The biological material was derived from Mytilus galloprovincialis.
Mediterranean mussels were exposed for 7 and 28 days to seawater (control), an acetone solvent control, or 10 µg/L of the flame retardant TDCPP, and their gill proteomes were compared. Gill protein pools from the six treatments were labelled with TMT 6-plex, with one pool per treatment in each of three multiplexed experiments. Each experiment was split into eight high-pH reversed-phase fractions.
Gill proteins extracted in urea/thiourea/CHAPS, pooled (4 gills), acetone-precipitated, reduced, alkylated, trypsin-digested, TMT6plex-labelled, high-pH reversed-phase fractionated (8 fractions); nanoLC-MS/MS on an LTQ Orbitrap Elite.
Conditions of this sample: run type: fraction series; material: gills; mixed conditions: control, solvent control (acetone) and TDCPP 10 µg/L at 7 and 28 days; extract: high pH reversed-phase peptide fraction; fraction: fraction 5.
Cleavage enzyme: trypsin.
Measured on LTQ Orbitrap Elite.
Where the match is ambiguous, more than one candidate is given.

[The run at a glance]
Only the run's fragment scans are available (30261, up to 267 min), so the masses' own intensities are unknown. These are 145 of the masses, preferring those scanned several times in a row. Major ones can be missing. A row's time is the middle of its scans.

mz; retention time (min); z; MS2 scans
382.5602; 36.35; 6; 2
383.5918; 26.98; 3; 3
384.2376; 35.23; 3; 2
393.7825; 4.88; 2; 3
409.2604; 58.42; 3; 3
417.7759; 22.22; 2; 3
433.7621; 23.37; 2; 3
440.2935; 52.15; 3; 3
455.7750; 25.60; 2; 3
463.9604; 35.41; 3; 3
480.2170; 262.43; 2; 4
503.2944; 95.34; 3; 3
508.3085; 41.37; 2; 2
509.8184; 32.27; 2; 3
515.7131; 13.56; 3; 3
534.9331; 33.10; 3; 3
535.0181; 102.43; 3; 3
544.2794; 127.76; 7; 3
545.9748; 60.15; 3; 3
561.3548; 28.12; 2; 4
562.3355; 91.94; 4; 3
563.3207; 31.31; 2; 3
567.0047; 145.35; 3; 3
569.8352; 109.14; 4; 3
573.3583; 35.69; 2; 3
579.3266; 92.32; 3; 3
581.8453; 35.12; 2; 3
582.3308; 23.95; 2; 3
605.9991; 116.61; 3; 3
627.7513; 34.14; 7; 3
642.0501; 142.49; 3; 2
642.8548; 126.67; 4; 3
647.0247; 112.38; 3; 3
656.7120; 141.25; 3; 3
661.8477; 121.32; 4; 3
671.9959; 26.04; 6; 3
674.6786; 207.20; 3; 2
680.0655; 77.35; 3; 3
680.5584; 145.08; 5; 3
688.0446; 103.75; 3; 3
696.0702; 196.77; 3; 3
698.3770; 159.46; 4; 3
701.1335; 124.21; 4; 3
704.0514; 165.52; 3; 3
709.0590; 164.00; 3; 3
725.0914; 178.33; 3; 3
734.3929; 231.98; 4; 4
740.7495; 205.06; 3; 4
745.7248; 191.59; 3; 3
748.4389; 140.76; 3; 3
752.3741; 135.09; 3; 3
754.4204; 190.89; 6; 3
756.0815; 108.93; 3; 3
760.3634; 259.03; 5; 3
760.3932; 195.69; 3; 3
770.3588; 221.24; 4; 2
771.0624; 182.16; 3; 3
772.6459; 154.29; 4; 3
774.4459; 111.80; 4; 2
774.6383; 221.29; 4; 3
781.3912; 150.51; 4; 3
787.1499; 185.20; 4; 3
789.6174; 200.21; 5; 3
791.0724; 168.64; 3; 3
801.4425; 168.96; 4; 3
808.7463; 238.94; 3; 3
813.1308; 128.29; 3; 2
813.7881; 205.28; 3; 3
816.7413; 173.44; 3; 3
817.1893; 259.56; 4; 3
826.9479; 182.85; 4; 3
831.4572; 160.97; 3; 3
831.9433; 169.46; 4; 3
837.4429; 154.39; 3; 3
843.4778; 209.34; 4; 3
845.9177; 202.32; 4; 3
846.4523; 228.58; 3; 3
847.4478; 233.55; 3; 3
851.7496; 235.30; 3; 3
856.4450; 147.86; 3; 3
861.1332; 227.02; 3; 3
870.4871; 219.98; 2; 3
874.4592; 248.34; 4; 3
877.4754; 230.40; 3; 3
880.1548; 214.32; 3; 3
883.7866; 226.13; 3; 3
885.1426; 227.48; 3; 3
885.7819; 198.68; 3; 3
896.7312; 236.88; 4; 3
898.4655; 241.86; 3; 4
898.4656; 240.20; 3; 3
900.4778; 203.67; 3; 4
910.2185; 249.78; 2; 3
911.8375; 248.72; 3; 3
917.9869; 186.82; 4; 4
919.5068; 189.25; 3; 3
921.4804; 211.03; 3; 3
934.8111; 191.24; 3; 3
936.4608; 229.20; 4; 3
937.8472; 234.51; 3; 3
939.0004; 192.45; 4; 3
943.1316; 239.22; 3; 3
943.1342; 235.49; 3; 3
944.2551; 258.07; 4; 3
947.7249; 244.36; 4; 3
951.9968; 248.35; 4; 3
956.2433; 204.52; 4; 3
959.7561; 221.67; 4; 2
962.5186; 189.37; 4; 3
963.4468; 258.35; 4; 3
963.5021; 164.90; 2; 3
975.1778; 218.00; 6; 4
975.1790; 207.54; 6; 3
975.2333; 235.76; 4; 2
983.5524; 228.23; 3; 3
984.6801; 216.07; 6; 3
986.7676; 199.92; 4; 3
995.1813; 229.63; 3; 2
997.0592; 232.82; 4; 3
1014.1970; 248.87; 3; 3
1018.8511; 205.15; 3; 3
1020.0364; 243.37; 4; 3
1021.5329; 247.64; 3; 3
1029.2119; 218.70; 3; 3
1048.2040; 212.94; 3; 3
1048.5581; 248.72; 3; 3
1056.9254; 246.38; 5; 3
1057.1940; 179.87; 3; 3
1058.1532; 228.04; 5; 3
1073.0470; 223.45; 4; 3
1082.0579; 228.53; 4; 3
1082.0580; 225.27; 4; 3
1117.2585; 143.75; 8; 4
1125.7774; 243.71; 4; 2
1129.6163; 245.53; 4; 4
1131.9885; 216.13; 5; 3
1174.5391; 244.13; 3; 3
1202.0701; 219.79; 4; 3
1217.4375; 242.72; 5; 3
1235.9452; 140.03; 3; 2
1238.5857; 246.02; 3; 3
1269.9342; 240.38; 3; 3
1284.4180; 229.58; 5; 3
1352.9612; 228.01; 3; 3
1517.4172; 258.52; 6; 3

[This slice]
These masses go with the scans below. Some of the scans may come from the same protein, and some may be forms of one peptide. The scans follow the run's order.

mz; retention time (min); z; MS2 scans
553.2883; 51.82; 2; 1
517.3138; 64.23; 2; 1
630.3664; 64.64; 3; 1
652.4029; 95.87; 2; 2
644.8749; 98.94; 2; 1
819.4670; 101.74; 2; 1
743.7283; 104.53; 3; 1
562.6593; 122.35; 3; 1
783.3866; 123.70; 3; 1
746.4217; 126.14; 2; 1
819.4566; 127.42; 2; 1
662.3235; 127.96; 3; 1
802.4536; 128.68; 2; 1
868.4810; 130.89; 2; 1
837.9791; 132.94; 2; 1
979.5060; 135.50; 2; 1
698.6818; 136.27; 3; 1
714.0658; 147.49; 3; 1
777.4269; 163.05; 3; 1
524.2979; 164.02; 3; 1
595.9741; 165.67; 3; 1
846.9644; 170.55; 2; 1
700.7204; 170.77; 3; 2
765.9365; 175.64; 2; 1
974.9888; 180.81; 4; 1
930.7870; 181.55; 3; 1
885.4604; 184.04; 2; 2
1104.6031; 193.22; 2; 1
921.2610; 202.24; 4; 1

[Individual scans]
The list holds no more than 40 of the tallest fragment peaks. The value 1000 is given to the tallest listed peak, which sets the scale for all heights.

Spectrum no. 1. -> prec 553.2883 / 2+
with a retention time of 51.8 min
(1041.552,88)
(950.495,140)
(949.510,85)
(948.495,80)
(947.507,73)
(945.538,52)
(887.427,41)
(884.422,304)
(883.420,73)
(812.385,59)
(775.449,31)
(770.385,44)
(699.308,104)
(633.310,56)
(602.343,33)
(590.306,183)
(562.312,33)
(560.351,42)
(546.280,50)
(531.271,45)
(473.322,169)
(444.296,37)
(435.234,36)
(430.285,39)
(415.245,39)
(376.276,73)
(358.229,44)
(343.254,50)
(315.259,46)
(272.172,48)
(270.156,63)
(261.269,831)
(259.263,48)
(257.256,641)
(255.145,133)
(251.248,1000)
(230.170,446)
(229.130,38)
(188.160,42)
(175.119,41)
Fragment annotation:
m/z 175.119: y1
m/z 272.172: y2
m/z 343.254: b1
m/z 430.285: b2
m/z 255.145: y2-NH3
m/z 315.259: a1
m/z 230.170: cleaved tag
Putative peptide: (tmt)-ISC(cam)PM(ox)PR
Confidence: probable

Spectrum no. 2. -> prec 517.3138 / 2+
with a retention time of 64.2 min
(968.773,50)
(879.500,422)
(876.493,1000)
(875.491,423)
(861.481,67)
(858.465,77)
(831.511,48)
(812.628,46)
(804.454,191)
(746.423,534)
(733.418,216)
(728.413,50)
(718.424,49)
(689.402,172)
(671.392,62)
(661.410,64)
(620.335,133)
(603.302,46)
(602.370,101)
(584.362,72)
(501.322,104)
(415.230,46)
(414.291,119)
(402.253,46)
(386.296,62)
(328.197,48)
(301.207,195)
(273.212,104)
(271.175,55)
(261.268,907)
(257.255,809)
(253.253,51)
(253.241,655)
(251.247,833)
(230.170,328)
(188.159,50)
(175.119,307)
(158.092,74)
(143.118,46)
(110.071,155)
Fragment annotation:
m/z 175.119: y1
m/z 620.335: y6
m/z 733.418: y7
m/z 301.207: b1
m/z 414.291: b2
m/z 501.322: b3
m/z 602.370: b4
m/z 689.402: b5
m/z 746.423: b6
m/z 158.092: y1-NH3
m/z 271.175: y2-NH3
m/z 328.197: y3-NH3
m/z 415.230: y4-NH3
m/z 584.362: b4-H2O
m/z 671.392: b5-H2O
m/z 728.413: b6-H2O
m/z 273.212: a1
m/z 386.296: a2
m/z 661.410: a5
m/z 718.424: a6
m/z 230.170: cleaved tag
Putative peptide: (tmt)-AISTSGIR
Confidence: confident

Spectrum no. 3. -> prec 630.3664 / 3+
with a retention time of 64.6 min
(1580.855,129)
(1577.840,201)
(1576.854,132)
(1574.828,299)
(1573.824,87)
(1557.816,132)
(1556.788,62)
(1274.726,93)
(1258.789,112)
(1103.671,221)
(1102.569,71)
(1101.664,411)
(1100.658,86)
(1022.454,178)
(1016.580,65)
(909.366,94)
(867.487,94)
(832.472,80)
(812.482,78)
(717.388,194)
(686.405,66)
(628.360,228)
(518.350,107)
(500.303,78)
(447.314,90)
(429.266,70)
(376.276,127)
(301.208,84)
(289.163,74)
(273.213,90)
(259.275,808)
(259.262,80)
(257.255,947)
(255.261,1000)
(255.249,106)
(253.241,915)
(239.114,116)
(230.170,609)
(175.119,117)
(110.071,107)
Fragment annotation:
m/z 175.119: y1
m/z 717.388: y7
m/z 1274.726: y10
m/z 686.405: b4
m/z 230.170: cleaved tag
Putative peptide: (ac)-SQK(tmt)AEK(tmt)PSLSGTR
Confidence: possible

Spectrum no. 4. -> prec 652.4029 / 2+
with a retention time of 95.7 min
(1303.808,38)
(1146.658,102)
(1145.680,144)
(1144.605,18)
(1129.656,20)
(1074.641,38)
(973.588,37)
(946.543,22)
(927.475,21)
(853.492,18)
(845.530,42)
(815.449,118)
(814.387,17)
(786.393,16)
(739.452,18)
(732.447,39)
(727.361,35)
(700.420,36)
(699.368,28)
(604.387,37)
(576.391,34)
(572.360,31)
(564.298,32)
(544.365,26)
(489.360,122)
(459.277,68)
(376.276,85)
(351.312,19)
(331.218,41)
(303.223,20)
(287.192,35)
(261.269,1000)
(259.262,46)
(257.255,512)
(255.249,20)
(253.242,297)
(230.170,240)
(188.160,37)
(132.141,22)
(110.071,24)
Fragment annotation:
m/z 376.276: y1
m/z 489.360: y2
m/z 604.387: y3
m/z 732.447: y4
m/z 845.530: y5
m/z 973.588: y6
m/z 331.218: b1
m/z 459.277: b2
m/z 572.360: b3
m/z 700.420: b4
m/z 815.449: b5
m/z 303.223: a1
m/z 544.365: a3
m/z 1303.808: parent
m/z 230.170: cleaved tag
Putative peptide: (tmt)-TQLQDLK(tmt)
Confidence: confident

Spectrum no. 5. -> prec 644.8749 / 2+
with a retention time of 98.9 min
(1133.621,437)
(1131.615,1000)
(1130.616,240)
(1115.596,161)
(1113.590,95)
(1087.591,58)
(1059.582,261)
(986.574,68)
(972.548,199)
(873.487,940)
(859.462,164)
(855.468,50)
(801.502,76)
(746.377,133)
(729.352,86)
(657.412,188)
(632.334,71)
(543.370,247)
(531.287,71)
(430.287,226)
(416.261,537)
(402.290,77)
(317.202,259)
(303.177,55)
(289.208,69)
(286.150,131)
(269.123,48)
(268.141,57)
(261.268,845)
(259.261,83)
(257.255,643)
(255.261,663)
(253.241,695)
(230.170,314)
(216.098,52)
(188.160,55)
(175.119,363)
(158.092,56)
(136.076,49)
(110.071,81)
Fragment annotation:
m/z 175.119: y1
m/z 303.177: y2
m/z 416.261: y3
m/z 531.287: y4
m/z 632.334: y5
m/z 746.377: y6
m/z 859.462: y7
m/z 972.548: y8
m/z 317.202: b1
m/z 430.287: b2
m/z 543.370: b3
m/z 657.412: b4
m/z 873.487: b6
m/z 986.574: b7
m/z 158.092: y1-NH3
m/z 286.150: y2-NH3
m/z 729.352: y6-NH3
m/z 855.468: b6-H2O
m/z 289.208: a1
m/z 402.290: a2
m/z 216.098: int. NT
m/z 230.170: cleaved tag
Putative peptide: (tmt)-SLLNTDIQR
Confidence: confident

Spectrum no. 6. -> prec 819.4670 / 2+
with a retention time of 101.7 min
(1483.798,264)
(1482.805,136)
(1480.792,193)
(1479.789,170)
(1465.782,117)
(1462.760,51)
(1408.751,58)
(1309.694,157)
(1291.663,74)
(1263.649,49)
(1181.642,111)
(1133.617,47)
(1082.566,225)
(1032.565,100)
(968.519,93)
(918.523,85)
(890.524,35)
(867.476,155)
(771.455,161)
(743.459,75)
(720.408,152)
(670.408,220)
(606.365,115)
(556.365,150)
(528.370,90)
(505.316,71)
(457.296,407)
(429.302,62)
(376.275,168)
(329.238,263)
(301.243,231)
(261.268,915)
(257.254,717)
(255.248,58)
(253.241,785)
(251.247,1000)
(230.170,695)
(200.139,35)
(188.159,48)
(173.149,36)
Fragment annotation:
m/z 376.275: y1
m/z 505.316: y2
m/z 606.365: y3
m/z 720.408: y4
m/z 867.476: y5
m/z 968.519: y6
m/z 1082.566: y7
m/z 1181.642: y8
m/z 1309.694: y9
m/z 329.238: b1
m/z 457.296: b2
m/z 556.365: b3
m/z 670.408: b4
m/z 771.455: b5
m/z 918.523: b6
m/z 1032.565: b7
m/z 1133.617: b8
m/z 301.243: a1
m/z 429.302: a2
m/z 528.370: a3
m/z 743.459: a5
m/z 890.524: a6
m/z 230.170: cleaved tag
Putative peptide: (tmt)-VQVNTFNTEK(tmt)
Confidence: confident

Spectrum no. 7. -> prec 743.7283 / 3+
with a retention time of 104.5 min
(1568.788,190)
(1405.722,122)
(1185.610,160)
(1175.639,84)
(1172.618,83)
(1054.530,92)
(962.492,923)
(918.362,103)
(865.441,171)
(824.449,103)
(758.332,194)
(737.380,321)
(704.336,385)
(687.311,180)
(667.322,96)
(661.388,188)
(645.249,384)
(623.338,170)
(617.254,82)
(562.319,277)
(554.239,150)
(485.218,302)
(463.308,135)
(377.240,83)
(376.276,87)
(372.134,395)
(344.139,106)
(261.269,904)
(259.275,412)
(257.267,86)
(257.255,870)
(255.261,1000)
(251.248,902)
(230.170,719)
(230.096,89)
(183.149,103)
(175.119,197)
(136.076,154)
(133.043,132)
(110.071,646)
Fragment annotation:
m/z 175.119: y1
m/z 704.336: y6
m/z 1175.639: y9
m/z 1405.722: y11
m/z 1568.788: y12
m/z 377.240: b1
m/z 562.319: b3
m/z 661.388: b4
m/z 824.449: b5
m/z 1054.530: b7
m/z 687.311: y6-NH3
m/z 136.076: Imm-Y
m/z 230.170: cleaved tag
Putative peptide: (tmt)-FGQVYTEGGK(tmt)PPGYDR
Confidence: probable

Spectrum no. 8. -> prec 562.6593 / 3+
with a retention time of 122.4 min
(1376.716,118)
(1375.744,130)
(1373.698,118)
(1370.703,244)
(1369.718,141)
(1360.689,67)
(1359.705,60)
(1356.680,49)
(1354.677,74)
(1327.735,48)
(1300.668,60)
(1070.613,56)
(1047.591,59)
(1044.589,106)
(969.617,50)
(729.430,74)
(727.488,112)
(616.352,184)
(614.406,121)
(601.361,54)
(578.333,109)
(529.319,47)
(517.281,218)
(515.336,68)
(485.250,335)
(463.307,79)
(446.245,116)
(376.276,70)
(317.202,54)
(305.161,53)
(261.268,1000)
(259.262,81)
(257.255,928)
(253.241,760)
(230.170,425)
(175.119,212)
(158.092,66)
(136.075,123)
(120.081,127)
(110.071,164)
Fragment annotation:
m/z 175.119: y1
m/z 485.250: y3
m/z 1070.613: y6
m/z 317.202: b1
m/z 446.245: b2
m/z 517.281: b3
m/z 616.352: b4
m/z 729.430: b5
m/z 601.361: b7(2+)
m/z 158.092: y1-NH3
m/z 305.161: y2-NH3
m/z 120.081: Imm-F
m/z 136.075: Imm-Y
m/z 230.170: cleaved tag
Putative peptide: (tmt)-SEAVLK(tmt)DYFR
Confidence: confident

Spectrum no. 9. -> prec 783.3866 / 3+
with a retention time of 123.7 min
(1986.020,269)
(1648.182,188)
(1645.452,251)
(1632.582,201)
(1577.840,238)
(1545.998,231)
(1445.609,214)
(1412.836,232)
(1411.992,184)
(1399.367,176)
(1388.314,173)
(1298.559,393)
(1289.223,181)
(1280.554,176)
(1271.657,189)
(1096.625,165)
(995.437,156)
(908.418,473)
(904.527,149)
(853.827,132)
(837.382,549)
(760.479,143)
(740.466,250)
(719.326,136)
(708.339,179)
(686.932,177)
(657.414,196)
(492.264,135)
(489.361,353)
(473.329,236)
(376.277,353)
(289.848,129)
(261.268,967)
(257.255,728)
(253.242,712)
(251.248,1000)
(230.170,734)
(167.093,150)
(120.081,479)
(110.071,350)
Fragment annotation:
m/z 376.277: y1
m/z 489.361: y2
m/z 740.466: y5
m/z 492.264: b2
m/z 708.339: b4
m/z 837.382: b5
m/z 908.418: b6
m/z 995.437: b7
m/z 1298.559: b10
m/z 1445.609: b11
m/z 1280.554: b10-H2O
m/z 110.071: Imm-H
m/z 120.081: Imm-F
m/z 230.170: cleaved tag
Putative peptide: (tmt)-FDSEEASTSDFYGGHIK(tmt)
Confidence: confident

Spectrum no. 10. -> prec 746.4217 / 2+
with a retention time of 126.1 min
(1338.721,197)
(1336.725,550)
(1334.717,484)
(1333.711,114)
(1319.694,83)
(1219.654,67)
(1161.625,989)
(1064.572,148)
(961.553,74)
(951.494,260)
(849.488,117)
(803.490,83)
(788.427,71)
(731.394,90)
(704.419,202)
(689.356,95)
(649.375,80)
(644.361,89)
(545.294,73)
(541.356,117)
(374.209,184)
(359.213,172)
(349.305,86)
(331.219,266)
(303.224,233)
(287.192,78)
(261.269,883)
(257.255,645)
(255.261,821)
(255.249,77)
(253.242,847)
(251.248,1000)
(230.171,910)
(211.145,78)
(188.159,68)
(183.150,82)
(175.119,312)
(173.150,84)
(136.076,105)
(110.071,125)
Fragment annotation:
m/z 175.119: y1
m/z 689.356: y6
m/z 788.427: y7
m/z 951.494: y8
m/z 1064.572: y9
m/z 1161.625: y10
m/z 331.219: b1
m/z 541.356: b3
m/z 704.419: b4
m/z 803.490: b5
m/z 961.553: b7
m/z 303.224: a1
m/z 374.209: int. PLY
m/z 136.076: Imm-Y
m/z 230.171: cleaved tag
Putative peptide: (tmt)-TPLYVASQLDR
Confidence: confident
Probable co-eluting peptide: (tmt)-EWVSLGSEK(tmt) [z=2] - b2 545.294, b3 644.361, y4 649.375, b4 731.394, y6 849.488

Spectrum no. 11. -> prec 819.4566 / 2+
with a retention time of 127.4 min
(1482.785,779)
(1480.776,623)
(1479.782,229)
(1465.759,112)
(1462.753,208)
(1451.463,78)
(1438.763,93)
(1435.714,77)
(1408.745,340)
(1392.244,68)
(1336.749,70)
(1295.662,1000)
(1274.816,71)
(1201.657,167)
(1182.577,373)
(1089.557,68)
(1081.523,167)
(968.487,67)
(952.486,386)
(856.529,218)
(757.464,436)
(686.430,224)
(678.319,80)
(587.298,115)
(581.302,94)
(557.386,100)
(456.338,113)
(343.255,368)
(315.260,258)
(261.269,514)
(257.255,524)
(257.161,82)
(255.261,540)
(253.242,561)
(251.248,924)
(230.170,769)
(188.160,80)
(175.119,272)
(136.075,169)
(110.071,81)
Fragment annotation:
m/z 175.119: y1
m/z 581.302: y5
m/z 952.486: y9
m/z 1081.523: y10
m/z 1182.577: y11
m/z 1295.662: y12
m/z 343.255: b1
m/z 456.338: b2
m/z 557.386: b3
m/z 686.430: b4
m/z 757.464: b5
m/z 856.529: b6
m/z 1201.657: b10
m/z 257.161: y2-NH3
m/z 678.319: y6-NH3
m/z 315.260: a1
m/z 136.075: Imm-Y
m/z 230.170: cleaved tag
Putative peptide: (tmt)-ILTEAVSNSGYVR
Confidence: confident

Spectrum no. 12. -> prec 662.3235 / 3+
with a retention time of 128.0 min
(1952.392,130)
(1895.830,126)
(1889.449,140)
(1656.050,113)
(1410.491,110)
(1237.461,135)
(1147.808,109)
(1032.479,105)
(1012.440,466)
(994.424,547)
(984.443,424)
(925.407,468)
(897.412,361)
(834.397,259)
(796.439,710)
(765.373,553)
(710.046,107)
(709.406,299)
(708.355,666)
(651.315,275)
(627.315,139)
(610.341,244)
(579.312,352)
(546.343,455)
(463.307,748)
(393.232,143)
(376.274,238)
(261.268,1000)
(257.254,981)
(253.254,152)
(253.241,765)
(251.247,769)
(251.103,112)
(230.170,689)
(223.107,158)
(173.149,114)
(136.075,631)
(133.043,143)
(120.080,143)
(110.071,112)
Fragment annotation:
m/z 376.274: y1
m/z 463.307: y2
m/z 610.341: y3
m/z 393.232: b1
m/z 579.312: b2
m/z 708.355: b3
m/z 765.373: b4
m/z 925.407: b5
m/z 1012.440: b6
m/z 546.343: y3-CH4SO
m/z 709.406: y4-CH4SO
m/z 796.439: y5-CH4SO
m/z 994.424: b6-H2O
m/z 897.412: a5
m/z 984.443: a6
m/z 133.043: Imm-C(cam)
m/z 136.075: Imm-Y
m/z 230.170: cleaved tag
Putative peptide: (tmt)-YWEGC(cam)SISYM(ox)SK(tmt)
Confidence: confident

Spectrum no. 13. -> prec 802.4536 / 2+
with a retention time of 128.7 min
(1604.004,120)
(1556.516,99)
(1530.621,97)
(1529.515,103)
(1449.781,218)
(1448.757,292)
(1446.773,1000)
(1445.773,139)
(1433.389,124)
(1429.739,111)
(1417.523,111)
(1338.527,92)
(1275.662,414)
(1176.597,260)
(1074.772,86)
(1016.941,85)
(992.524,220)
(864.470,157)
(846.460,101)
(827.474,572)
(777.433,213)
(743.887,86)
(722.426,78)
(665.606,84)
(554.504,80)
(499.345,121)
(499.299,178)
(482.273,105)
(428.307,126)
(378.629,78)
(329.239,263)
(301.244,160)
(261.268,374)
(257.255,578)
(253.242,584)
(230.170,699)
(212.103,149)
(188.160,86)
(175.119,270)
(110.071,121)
Fragment annotation:
m/z 175.119: y1
m/z 499.299: y4
m/z 827.474: y7
m/z 1176.597: y10
m/z 1275.662: y11
m/z 329.239: b1
m/z 428.307: b2
m/z 499.345: b3
m/z 777.433: b5
m/z 864.470: b6
m/z 992.524: b7
m/z 482.273: y4-NH3
m/z 846.460: b6-H2O
m/z 301.244: a1
m/z 230.170: cleaved tag
Putative peptide: (tmt)-VVAYDSQIPNLR
Confidence: confident

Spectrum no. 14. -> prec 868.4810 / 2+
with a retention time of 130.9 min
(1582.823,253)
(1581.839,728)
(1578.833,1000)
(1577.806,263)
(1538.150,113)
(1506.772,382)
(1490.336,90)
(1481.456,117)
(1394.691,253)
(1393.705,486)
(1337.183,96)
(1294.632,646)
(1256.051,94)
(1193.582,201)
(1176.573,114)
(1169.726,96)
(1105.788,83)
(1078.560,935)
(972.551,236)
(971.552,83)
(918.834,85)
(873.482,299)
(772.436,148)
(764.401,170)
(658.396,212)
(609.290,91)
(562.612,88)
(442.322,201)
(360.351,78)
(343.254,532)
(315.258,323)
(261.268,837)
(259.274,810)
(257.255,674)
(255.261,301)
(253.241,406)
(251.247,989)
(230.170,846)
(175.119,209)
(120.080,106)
Fragment annotation:
m/z 175.119: y1
m/z 764.401: y7
m/z 1078.560: y10
m/z 1193.582: y11
m/z 1294.632: y12
m/z 1393.705: y13
m/z 343.254: b1
m/z 442.322: b2
m/z 658.396: b4
m/z 772.436: b5
m/z 873.482: b6
m/z 972.551: b7
m/z 1176.573: y11-NH3
m/z 315.258: a1
m/z 120.080: Imm-F
m/z 230.170: cleaved tag
Putative peptide: (tmt)-LVTDNTVLQSGGFR
Confidence: possible
Close rivals: (tmt)-LVTDNTVIQSGGFR (possible)
These differ only by I and L, which have the same mass.

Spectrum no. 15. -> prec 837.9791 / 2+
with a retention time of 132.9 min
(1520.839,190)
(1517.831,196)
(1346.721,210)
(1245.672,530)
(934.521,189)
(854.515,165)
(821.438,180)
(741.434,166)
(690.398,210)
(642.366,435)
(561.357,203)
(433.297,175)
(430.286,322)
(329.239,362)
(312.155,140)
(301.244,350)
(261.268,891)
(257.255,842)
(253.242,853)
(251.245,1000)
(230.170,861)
Fragment annotation:
m/z 433.297: y2
m/z 561.357: y3
m/z 690.398: y4
m/z 821.438: y5
m/z 934.521: y6
m/z 1245.672: y9
m/z 1346.721: y10
m/z 329.239: b1
m/z 430.286: b2
m/z 642.366: b4
m/z 741.434: b5
m/z 854.515: b6
m/z 301.244: a1
m/z 312.155: int. PDV
m/z 230.170: cleaved tag
Putative peptide: (tmt)-VTPDVLMEQGK(tmt)
Confidence: confident

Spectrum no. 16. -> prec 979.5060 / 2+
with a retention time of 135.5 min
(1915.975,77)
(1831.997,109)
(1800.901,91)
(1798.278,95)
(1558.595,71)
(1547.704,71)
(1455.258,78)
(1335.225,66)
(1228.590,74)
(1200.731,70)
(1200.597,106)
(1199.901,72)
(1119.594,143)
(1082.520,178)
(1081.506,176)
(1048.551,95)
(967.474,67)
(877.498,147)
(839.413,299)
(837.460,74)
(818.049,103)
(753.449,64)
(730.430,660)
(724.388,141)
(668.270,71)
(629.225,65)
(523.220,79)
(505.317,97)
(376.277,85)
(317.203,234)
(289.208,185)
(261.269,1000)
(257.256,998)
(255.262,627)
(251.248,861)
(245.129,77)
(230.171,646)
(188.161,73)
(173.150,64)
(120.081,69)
Fragment annotation:
m/z 376.277: y1
m/z 505.317: y2
m/z 730.430: y4
m/z 877.498: y5
m/z 1048.551: y7
m/z 1119.594: y8
m/z 317.203: b1
m/z 724.388: b4
m/z 839.413: b5
m/z 967.474: b7
m/z 1081.506: b8
m/z 1228.590: b9
m/z 289.208: a1
m/z 1200.597: a9
m/z 523.220: int. PFYD
m/z 120.081: Imm-F
m/z 230.171: cleaved tag
Putative peptide: (tmt)-SPFYDAGNFPQEK(tmt)
Confidence: confident

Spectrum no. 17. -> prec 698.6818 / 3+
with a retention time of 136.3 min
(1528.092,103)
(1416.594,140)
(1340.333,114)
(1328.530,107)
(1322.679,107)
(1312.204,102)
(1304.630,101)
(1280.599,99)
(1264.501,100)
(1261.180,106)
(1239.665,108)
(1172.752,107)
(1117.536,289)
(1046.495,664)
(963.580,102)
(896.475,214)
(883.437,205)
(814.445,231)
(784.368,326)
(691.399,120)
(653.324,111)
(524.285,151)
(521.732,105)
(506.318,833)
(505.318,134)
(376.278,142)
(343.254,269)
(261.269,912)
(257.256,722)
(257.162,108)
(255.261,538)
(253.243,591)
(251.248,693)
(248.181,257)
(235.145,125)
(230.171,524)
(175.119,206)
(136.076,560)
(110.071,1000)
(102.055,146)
Fragment annotation:
m/z 175.119: y1
m/z 524.285: y4
m/z 653.324: y5
m/z 784.368: y6
m/z 883.437: y7
m/z 1046.495: y8
m/z 1117.536: y9
m/z 1280.599: y10
m/z 343.254: b1
m/z 506.318: b2
m/z 814.445: b5
m/z 257.162: y2-NH3
m/z 102.055: Imm-E
m/z 110.071: Imm-H
m/z 136.076: Imm-Y
m/z 230.171: cleaved tag
Putative peptide: (tmt)-LYHGNYAYVMESYVR
Confidence: confident

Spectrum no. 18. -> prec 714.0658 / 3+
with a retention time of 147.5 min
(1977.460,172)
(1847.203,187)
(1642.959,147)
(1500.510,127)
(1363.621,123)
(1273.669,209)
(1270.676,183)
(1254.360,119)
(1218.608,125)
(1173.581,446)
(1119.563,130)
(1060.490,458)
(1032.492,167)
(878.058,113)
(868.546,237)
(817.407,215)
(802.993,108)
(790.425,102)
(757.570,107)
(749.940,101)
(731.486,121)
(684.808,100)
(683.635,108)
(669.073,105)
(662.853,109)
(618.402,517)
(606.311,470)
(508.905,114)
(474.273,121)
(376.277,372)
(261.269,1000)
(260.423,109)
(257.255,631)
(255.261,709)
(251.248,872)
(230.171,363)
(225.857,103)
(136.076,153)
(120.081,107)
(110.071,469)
Fragment annotation:
m/z 376.277: y1
m/z 618.402: y3
m/z 731.486: y4
m/z 868.546: y5
m/z 606.311: b4
m/z 817.407: b7
m/z 1060.490: b9
m/z 1173.581: b10
m/z 1032.492: a9
m/z 110.071: Imm-H
m/z 230.171: cleaved tag
Putative peptide: (tmt)-MSGTPGGNELVHILEK(tmt)
Confidence: confident

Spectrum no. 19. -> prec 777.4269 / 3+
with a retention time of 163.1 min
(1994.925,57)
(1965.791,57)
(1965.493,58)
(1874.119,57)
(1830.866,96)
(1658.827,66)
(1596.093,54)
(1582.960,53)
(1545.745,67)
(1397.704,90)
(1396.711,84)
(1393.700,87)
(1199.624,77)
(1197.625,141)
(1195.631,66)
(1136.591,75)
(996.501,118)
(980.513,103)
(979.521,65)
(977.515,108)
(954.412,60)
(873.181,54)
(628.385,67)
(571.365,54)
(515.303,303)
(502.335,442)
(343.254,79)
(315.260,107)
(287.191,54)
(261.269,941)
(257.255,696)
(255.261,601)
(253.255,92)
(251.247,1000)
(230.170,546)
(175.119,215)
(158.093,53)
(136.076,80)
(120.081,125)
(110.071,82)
Fragment annotation:
m/z 175.119: y1
m/z 502.335: y4
m/z 996.501: y8
m/z 343.254: b1
m/z 515.303: b3
m/z 628.385: b4
m/z 977.515: b7
m/z 158.093: y1-NH3
m/z 315.260: a1
m/z 120.081: Imm-F
m/z 136.076: Imm-Y
m/z 230.170: cleaved tag
Putative peptide: (tmt)-IGDISFDK(tmt)SEYDLTIR
Confidence: probable

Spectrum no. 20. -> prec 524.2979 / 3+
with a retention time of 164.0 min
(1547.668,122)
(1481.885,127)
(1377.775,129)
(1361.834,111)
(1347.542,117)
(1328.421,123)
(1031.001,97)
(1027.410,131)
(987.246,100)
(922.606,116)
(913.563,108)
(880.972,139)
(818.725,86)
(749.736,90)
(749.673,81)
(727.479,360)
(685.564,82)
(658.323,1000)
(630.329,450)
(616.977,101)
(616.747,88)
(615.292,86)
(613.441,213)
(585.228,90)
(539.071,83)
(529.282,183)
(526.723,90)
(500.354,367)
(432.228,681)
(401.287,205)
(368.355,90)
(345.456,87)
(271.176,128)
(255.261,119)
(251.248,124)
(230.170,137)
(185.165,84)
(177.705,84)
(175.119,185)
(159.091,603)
Fragment annotation:
m/z 175.119: y1
m/z 401.287: y3
m/z 500.354: y4
m/z 613.441: y5
m/z 727.479: y6
m/z 913.563: y7
m/z 432.228: b2
m/z 529.282: b3
m/z 658.323: b4
m/z 271.176: y2-NH3
m/z 630.329: a4
m/z 159.091: Imm-W
m/z 230.170: cleaved tag
Putative peptide: (tmt)-SDPEWNIVILR
Confidence: confident

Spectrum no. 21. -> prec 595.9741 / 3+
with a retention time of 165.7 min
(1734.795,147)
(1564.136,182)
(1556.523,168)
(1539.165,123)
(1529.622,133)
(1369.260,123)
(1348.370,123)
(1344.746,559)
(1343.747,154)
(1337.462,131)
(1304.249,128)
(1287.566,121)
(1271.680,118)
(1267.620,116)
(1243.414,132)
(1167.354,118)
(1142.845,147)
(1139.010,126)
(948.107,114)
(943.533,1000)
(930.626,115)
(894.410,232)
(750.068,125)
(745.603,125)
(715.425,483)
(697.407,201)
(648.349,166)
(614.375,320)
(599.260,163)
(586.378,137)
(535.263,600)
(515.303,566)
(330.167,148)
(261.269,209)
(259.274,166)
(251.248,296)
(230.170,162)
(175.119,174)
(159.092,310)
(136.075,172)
Fragment annotation:
m/z 175.119: y1
m/z 599.260: y5
m/z 515.303: b3
m/z 614.375: b4
m/z 715.425: b5
m/z 943.533: b7
m/z 535.263: y5-CH4SO
m/z 648.349: y6-CH4SO
m/z 894.410: y8-CH4SO
m/z 697.407: b5-H2O
m/z 586.378: a4
m/z 330.167: int. EVT
m/z 136.075: Imm-Y
m/z 230.170: cleaved tag
Putative peptide: (tmt)-VGEVTLDMIYGGM(ox)R
Confidence: probable
Close rivals: (tmt)-VGEVTLDM(ox)IYGGMR (unlikely)
Too few site-determining ions to place the modification firmly.

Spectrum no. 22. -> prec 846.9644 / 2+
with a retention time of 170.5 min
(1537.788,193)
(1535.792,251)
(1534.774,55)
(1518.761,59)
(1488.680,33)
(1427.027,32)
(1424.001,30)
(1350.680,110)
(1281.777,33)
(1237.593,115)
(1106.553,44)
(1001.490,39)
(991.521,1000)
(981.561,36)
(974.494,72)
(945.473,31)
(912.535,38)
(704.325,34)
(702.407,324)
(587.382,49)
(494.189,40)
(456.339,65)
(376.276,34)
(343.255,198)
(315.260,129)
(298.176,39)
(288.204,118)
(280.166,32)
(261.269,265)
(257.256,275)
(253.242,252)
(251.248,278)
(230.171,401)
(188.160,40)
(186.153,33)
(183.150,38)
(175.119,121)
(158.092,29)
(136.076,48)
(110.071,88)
Fragment annotation:
m/z 175.119: y1
m/z 288.204: y2
m/z 991.521: y8
m/z 1106.553: y9
m/z 1237.593: y10
m/z 1350.680: y11
m/z 343.255: b1
m/z 456.339: b2
m/z 587.382: b3
m/z 702.407: b4
m/z 912.535: b6
m/z 158.092: y1-NH3
m/z 974.494: y8-NH3
m/z 981.561: b7-H2O
m/z 315.260: a1
m/z 280.166: int. PLS-H2O
m/z 298.176: int. PLS
m/z 494.189: int. SYNE
m/z 704.325: int. PLSYNE
m/z 136.076: Imm-Y
m/z 230.171: cleaved tag
Putative peptide: (tmt)-IIMDPLSYNEIR
Confidence: confident

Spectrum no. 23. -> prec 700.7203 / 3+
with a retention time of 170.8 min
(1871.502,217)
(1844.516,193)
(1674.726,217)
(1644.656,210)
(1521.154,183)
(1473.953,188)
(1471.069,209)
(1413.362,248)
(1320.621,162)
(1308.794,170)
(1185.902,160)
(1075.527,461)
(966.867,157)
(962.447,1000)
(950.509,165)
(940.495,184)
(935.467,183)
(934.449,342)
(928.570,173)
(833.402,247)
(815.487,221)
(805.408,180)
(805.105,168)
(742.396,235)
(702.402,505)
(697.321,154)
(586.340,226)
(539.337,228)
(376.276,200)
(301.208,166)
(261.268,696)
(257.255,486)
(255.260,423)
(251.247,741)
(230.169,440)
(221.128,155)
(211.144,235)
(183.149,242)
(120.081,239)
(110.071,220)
Fragment annotation:
m/z 376.276: y1
m/z 539.337: y2
m/z 702.402: y3
m/z 815.487: y4
m/z 928.570: y5
m/z 301.208: b1
m/z 586.340: b4
m/z 833.402: b6
m/z 962.447: b7
m/z 1075.527: b8
m/z 805.408: a6
m/z 934.449: a7
m/z 230.169: cleaved tag
Putative peptide: (tmt)-AVGESC(cam)ELPLLYYK(tmt)
Confidence: confident

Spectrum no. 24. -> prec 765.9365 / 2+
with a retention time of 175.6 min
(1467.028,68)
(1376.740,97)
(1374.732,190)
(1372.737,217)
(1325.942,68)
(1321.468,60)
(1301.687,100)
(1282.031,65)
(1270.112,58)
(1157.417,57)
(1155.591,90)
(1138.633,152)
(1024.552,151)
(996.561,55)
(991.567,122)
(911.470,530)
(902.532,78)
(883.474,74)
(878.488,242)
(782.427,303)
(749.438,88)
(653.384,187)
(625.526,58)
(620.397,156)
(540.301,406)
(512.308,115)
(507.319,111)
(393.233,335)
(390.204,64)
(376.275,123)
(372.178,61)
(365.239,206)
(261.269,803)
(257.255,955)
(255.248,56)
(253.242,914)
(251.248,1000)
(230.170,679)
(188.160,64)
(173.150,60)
Fragment annotation:
m/z 376.275: y1
m/z 507.319: y2
m/z 620.397: y3
m/z 749.438: y4
m/z 878.488: y5
m/z 991.567: y6
m/z 1138.633: y7
m/z 393.233: b1
m/z 540.301: b2
m/z 653.384: b3
m/z 782.427: b4
m/z 911.470: b5
m/z 1024.552: b6
m/z 1155.591: b7
m/z 365.239: a1
m/z 512.308: a2
m/z 883.474: a5
m/z 996.561: a6
m/z 372.178: int. IEE
m/z 390.204: int. FIE
m/z 230.170: cleaved tag
Putative peptide: (tmt)-YFIEEIMK(tmt)
Confidence: confident

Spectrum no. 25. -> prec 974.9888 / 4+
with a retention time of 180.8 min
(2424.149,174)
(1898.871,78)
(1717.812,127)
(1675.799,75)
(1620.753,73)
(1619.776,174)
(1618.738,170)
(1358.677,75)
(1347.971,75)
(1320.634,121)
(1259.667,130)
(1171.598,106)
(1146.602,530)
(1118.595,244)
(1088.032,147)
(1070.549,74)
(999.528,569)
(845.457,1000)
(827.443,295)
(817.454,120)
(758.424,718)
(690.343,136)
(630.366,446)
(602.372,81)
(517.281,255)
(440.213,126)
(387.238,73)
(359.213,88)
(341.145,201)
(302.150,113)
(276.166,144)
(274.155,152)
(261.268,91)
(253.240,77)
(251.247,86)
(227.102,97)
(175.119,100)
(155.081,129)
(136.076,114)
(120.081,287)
Fragment annotation:
m/z 175.119: y1
m/z 276.166: y2
m/z 690.343: y6
m/z 2424.149: y20
m/z 359.213: b1
m/z 517.281: b3
m/z 630.366: b4
m/z 758.424: b5
m/z 845.457: b6
m/z 999.528: b8
m/z 1146.602: b9
m/z 1070.549: y9-NH3
m/z 1171.598: y10-NH3
m/z 827.443: b6-H2O
m/z 602.372: a4
m/z 155.081: int. PG
m/z 227.102: int. PE
m/z 302.150: int. PGF
m/z 341.145: int. PEN
m/z 440.213: int. PENV
m/z 120.081: Imm-F
m/z 136.076: Imm-Y
Putative peptide: (tmt)-EGTIQSPGFIVDSYPENVVC(cam)TWTIQRPTSETR
Confidence: probable

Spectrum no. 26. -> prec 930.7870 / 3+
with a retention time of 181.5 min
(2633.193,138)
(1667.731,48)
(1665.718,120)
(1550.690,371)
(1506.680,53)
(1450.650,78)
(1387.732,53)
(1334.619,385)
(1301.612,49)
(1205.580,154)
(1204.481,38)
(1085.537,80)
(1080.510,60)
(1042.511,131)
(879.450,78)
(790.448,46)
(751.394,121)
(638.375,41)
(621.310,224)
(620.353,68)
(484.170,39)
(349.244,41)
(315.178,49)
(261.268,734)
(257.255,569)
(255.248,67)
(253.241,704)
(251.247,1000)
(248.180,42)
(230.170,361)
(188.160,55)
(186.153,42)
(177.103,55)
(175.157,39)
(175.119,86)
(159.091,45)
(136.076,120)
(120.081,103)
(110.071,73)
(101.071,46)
Fragment annotation:
m/z 175.119: y1
m/z 620.353: y6
m/z 751.394: y7
m/z 879.450: y8
m/z 1042.511: y9
m/z 1205.580: y10
m/z 1334.619: y11
m/z 1550.690: y13
m/z 1665.718: y14
m/z 1085.537: y16(2+)
m/z 621.310: b3
m/z 349.244: a1
m/z 101.071: Imm-Q
m/z 120.081: Imm-F
m/z 136.076: Imm-Y
m/z 230.170: cleaved tag
Putative peptide: (tmt)-FEDFK(tmt)DTDEYYQMGALGFR
Confidence: confident

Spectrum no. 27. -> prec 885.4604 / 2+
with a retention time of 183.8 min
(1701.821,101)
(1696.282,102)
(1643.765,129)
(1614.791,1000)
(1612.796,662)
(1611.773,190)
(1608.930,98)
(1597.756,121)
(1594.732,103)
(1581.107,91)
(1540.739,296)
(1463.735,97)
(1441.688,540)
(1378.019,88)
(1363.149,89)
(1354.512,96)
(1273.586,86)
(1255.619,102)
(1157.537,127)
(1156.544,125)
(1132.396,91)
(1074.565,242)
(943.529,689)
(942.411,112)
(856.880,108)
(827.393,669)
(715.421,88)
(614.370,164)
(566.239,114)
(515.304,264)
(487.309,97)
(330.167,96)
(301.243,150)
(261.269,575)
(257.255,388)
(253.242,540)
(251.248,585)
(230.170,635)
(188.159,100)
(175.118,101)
Compared with scan 21, this peptide measures about 15.99 Da lighter. Recurring here: that scan's b3, b4, b5, b7 and y1.
Fragment annotation:
m/z 175.118: y1
m/z 827.393: y7
m/z 942.411: y8
m/z 1156.544: y10
m/z 1255.619: y11
m/z 1441.688: y13
m/z 515.304: b3
m/z 614.370: b4
m/z 715.421: b5
m/z 943.529: b7
m/z 1074.565: b8
m/z 566.239: y5-NH3
m/z 301.243: a1
m/z 487.309: a3
m/z 330.167: int. EVT
m/z 230.170: cleaved tag
m/z 1157.537: y10+i
Putative peptide: (tmt)-VGEVTLDMIYGGMR
Confidence: confident

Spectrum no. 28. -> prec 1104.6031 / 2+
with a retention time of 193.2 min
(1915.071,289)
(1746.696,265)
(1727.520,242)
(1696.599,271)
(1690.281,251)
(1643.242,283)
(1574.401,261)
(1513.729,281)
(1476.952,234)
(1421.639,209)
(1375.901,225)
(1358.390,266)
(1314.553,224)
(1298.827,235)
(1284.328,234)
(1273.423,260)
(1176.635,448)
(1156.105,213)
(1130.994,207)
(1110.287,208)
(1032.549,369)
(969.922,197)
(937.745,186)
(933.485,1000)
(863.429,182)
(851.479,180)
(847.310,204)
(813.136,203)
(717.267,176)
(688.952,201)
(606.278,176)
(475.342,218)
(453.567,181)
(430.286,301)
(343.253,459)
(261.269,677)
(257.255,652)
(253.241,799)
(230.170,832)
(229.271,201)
Fragment annotation:
m/z 475.342: y2
m/z 851.479: y5
m/z 1176.635: y8
m/z 343.253: b1
m/z 430.286: b2
m/z 933.485: b6
m/z 1032.549: b7
m/z 230.170: cleaved tag
Putative peptide: (tmt)-ISWTTDVPEVFNDVK(tmt)
Confidence: probable

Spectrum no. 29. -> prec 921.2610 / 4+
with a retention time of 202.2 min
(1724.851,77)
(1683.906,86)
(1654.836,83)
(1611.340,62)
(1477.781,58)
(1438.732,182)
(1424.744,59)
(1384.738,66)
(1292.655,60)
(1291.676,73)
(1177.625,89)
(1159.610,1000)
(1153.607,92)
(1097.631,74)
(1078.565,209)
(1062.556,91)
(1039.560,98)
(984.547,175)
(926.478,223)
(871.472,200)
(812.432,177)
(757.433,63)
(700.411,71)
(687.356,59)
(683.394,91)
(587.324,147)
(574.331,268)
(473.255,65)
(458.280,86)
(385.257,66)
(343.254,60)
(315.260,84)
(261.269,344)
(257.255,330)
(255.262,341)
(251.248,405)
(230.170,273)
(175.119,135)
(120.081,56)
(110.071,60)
Fragment annotation:
m/z 175.119: y1
m/z 574.331: y5
m/z 1062.556: y9
m/z 1159.610: y10
m/z 343.254: b1
m/z 458.280: b2
m/z 587.324: b3
m/z 700.411: b4
m/z 757.433: b5
m/z 871.472: b6
m/z 984.547: b7
m/z 1097.631: b8
m/z 1654.836: y14-NH3
m/z 315.260: a1
m/z 230.170: cleaved tag
Putative peptide: (tmt)-IDEIGNILK(tmt)DDGVAVENIRPPYLDSQAIR
Confidence: probable

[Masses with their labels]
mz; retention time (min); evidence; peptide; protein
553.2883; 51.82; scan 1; (tmt)-ISC(cam)PM(ox)PR; Uncharacterized protein (A0A8B6DK78)
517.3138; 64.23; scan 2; (tmt)-AISTSGIR; W2 domain-containing protein (A0A8B6D9H8)
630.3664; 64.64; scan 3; (ac)-SQK(tmt)AEK(tmt)PSLSGTR (uncertain); W2 domain-containing protein (A0A8B6D9H8), if the peptide is right
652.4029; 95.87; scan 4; (tmt)-TQLQDLK(tmt); Uncharacterized protein (A0A8B6DK78)
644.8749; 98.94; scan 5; (tmt)-SLLNTDIQR; Protocadherin Fat 4 (A0A8B6CNR6)
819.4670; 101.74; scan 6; (tmt)-VQVNTFNTEK(tmt); Uncharacterized protein (A0A8B6DK78)
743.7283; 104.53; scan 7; (tmt)-FGQVYTEGGK(tmt)PPGYDR; Dolichyl-diphosphooligosaccharide--protein glycosyltransferase subunit STT3A (A0A8B6H044)
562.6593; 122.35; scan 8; (tmt)-SEAVLK(tmt)DYFR; Uncharacterized protein (A0A8B6DK78)
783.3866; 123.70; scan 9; (tmt)-FDSEEASTSDFYGGHIK(tmt); G8 domain-containing protein (A0A8B6BGH7)
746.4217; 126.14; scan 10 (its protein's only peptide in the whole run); (tmt)-TPLYVASQLDR; Ion transport domain-containing protein (A0A8B6EP15) (rests on one peptide)
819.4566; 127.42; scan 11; (tmt)-ILTEAVSNSGYVR; G8 domain-containing protein (A0A8B6BGH7)
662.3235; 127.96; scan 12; (tmt)-YWEGC(cam)SISYM(ox)SK(tmt); Uncharacterized protein (A0A8B6DK78)
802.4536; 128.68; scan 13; (tmt)-VVAYDSQIPNLR; Protocadherin Fat 4 (A0A8B6CNR6)
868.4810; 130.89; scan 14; (tmt)-LVTDNTVLQSGGFR (I or L uncertain); Uncharacterized protein (A0A8B6DK78)
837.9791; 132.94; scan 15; (tmt)-VTPDVLMEQGK(tmt); Citrate synthase (A0A8B6C153)
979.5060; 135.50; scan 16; (tmt)-SPFYDAGNFPQEK(tmt); Uncharacterized protein (A0A8B6DK78)
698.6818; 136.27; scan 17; (tmt)-LYHGNYAYVMESYVR; G8 domain-containing protein (A0A8B6BGH7)
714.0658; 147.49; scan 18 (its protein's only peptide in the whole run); (tmt)-MSGTPGGNELVHILEK(tmt); Glutamate carboxypeptidase 2 (A0A8B6F005) (rests on one peptide)
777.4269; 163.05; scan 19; (tmt)-IGDISFDK(tmt)SEYDLTIR; Protocadherin Fat 4 (A0A8B6CNR6)
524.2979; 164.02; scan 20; (tmt)-SDPEWNIVILR; UDP-glucose 4-epimerase (A0A8B6EYS4)
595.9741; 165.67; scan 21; (tmt)-VGEVTLDMIYGGM(ox)R (site uncertain); Citrate synthase (A0A8B6C153)
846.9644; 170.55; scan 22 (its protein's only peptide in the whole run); (tmt)-IIMDPLSYNEIR; Catenin alpha-like (A0A3L5TRQ9) (rests on one peptide)
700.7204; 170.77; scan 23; (tmt)-AVGESC(cam)ELPLLYYK(tmt); UDP-glucose 4-epimerase (A0A8B6EYS4)
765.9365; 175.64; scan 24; (tmt)-YFIEEIMK(tmt); UDP-glucose 4-epimerase (A0A8B6EYS4)
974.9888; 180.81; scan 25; (tmt)-EGTIQSPGFIVDSYPENVVC(cam)TWTIQRPTSETR; Uncharacterized protein (A0A8B6DK78)
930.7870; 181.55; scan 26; (tmt)-FEDFK(tmt)DTDEYYQMGALGFR; G8 domain-containing protein (A0A8B6BGH7)
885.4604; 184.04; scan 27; (tmt)-VGEVTLDMIYGGMR; Citrate synthase (A0A8B6C153)
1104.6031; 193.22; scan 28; (tmt)-ISWTTDVPEVFNDVK(tmt); Uncharacterized protein (A0A8B6DK78)
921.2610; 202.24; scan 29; (tmt)-IDEIGNILK(tmt)DDGVAVENIRPPYLDSQAIR; Protocadherin Fat 4 (A0A8B6CNR6)

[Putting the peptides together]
- Scans 1, 4, 6, 8, 12, 14, 16, 25 and 28: 9 peptides of Uncharacterized protein (MGAL_10B005571, A0A8B6DK78). These scans cover residues 87-96, 174-183, 227-255, 268-280, 362-405, 665-671 and 704-710 of its 724 residues.
- Scans 5, 13, 19 and 29: 4 peptides of Protocadherin Fat 4 (MGAL_10B040811, A0A8B6CNR6). These scans cover residues 249-257, 571-582, 2484-2499 and 3221-3249 of its 3440 residues.
- Scans 9, 11, 17 and 26: 4 peptides of G8 domain-containing protein (MGAL_10B015038, A0A8B6BGH7). These scans cover residues 290-304, 402-418, 754-772 and 931-943 of its 1107 residues.
- Scans 15, 21 and 27: 2 peptides of Citrate synthase (MGAL_10B048303, A0A8B6C153). These scans cover residues 62-75 and 387-397 of its 469 residues.
- Scans 20, 23 and 24: 3 peptides of UDP-glucose 4-epimerase (MGAL_10B002216, A0A8B6EYS4). These scans cover residues 116-129, 185-192 and 197-207 of its 374 residues.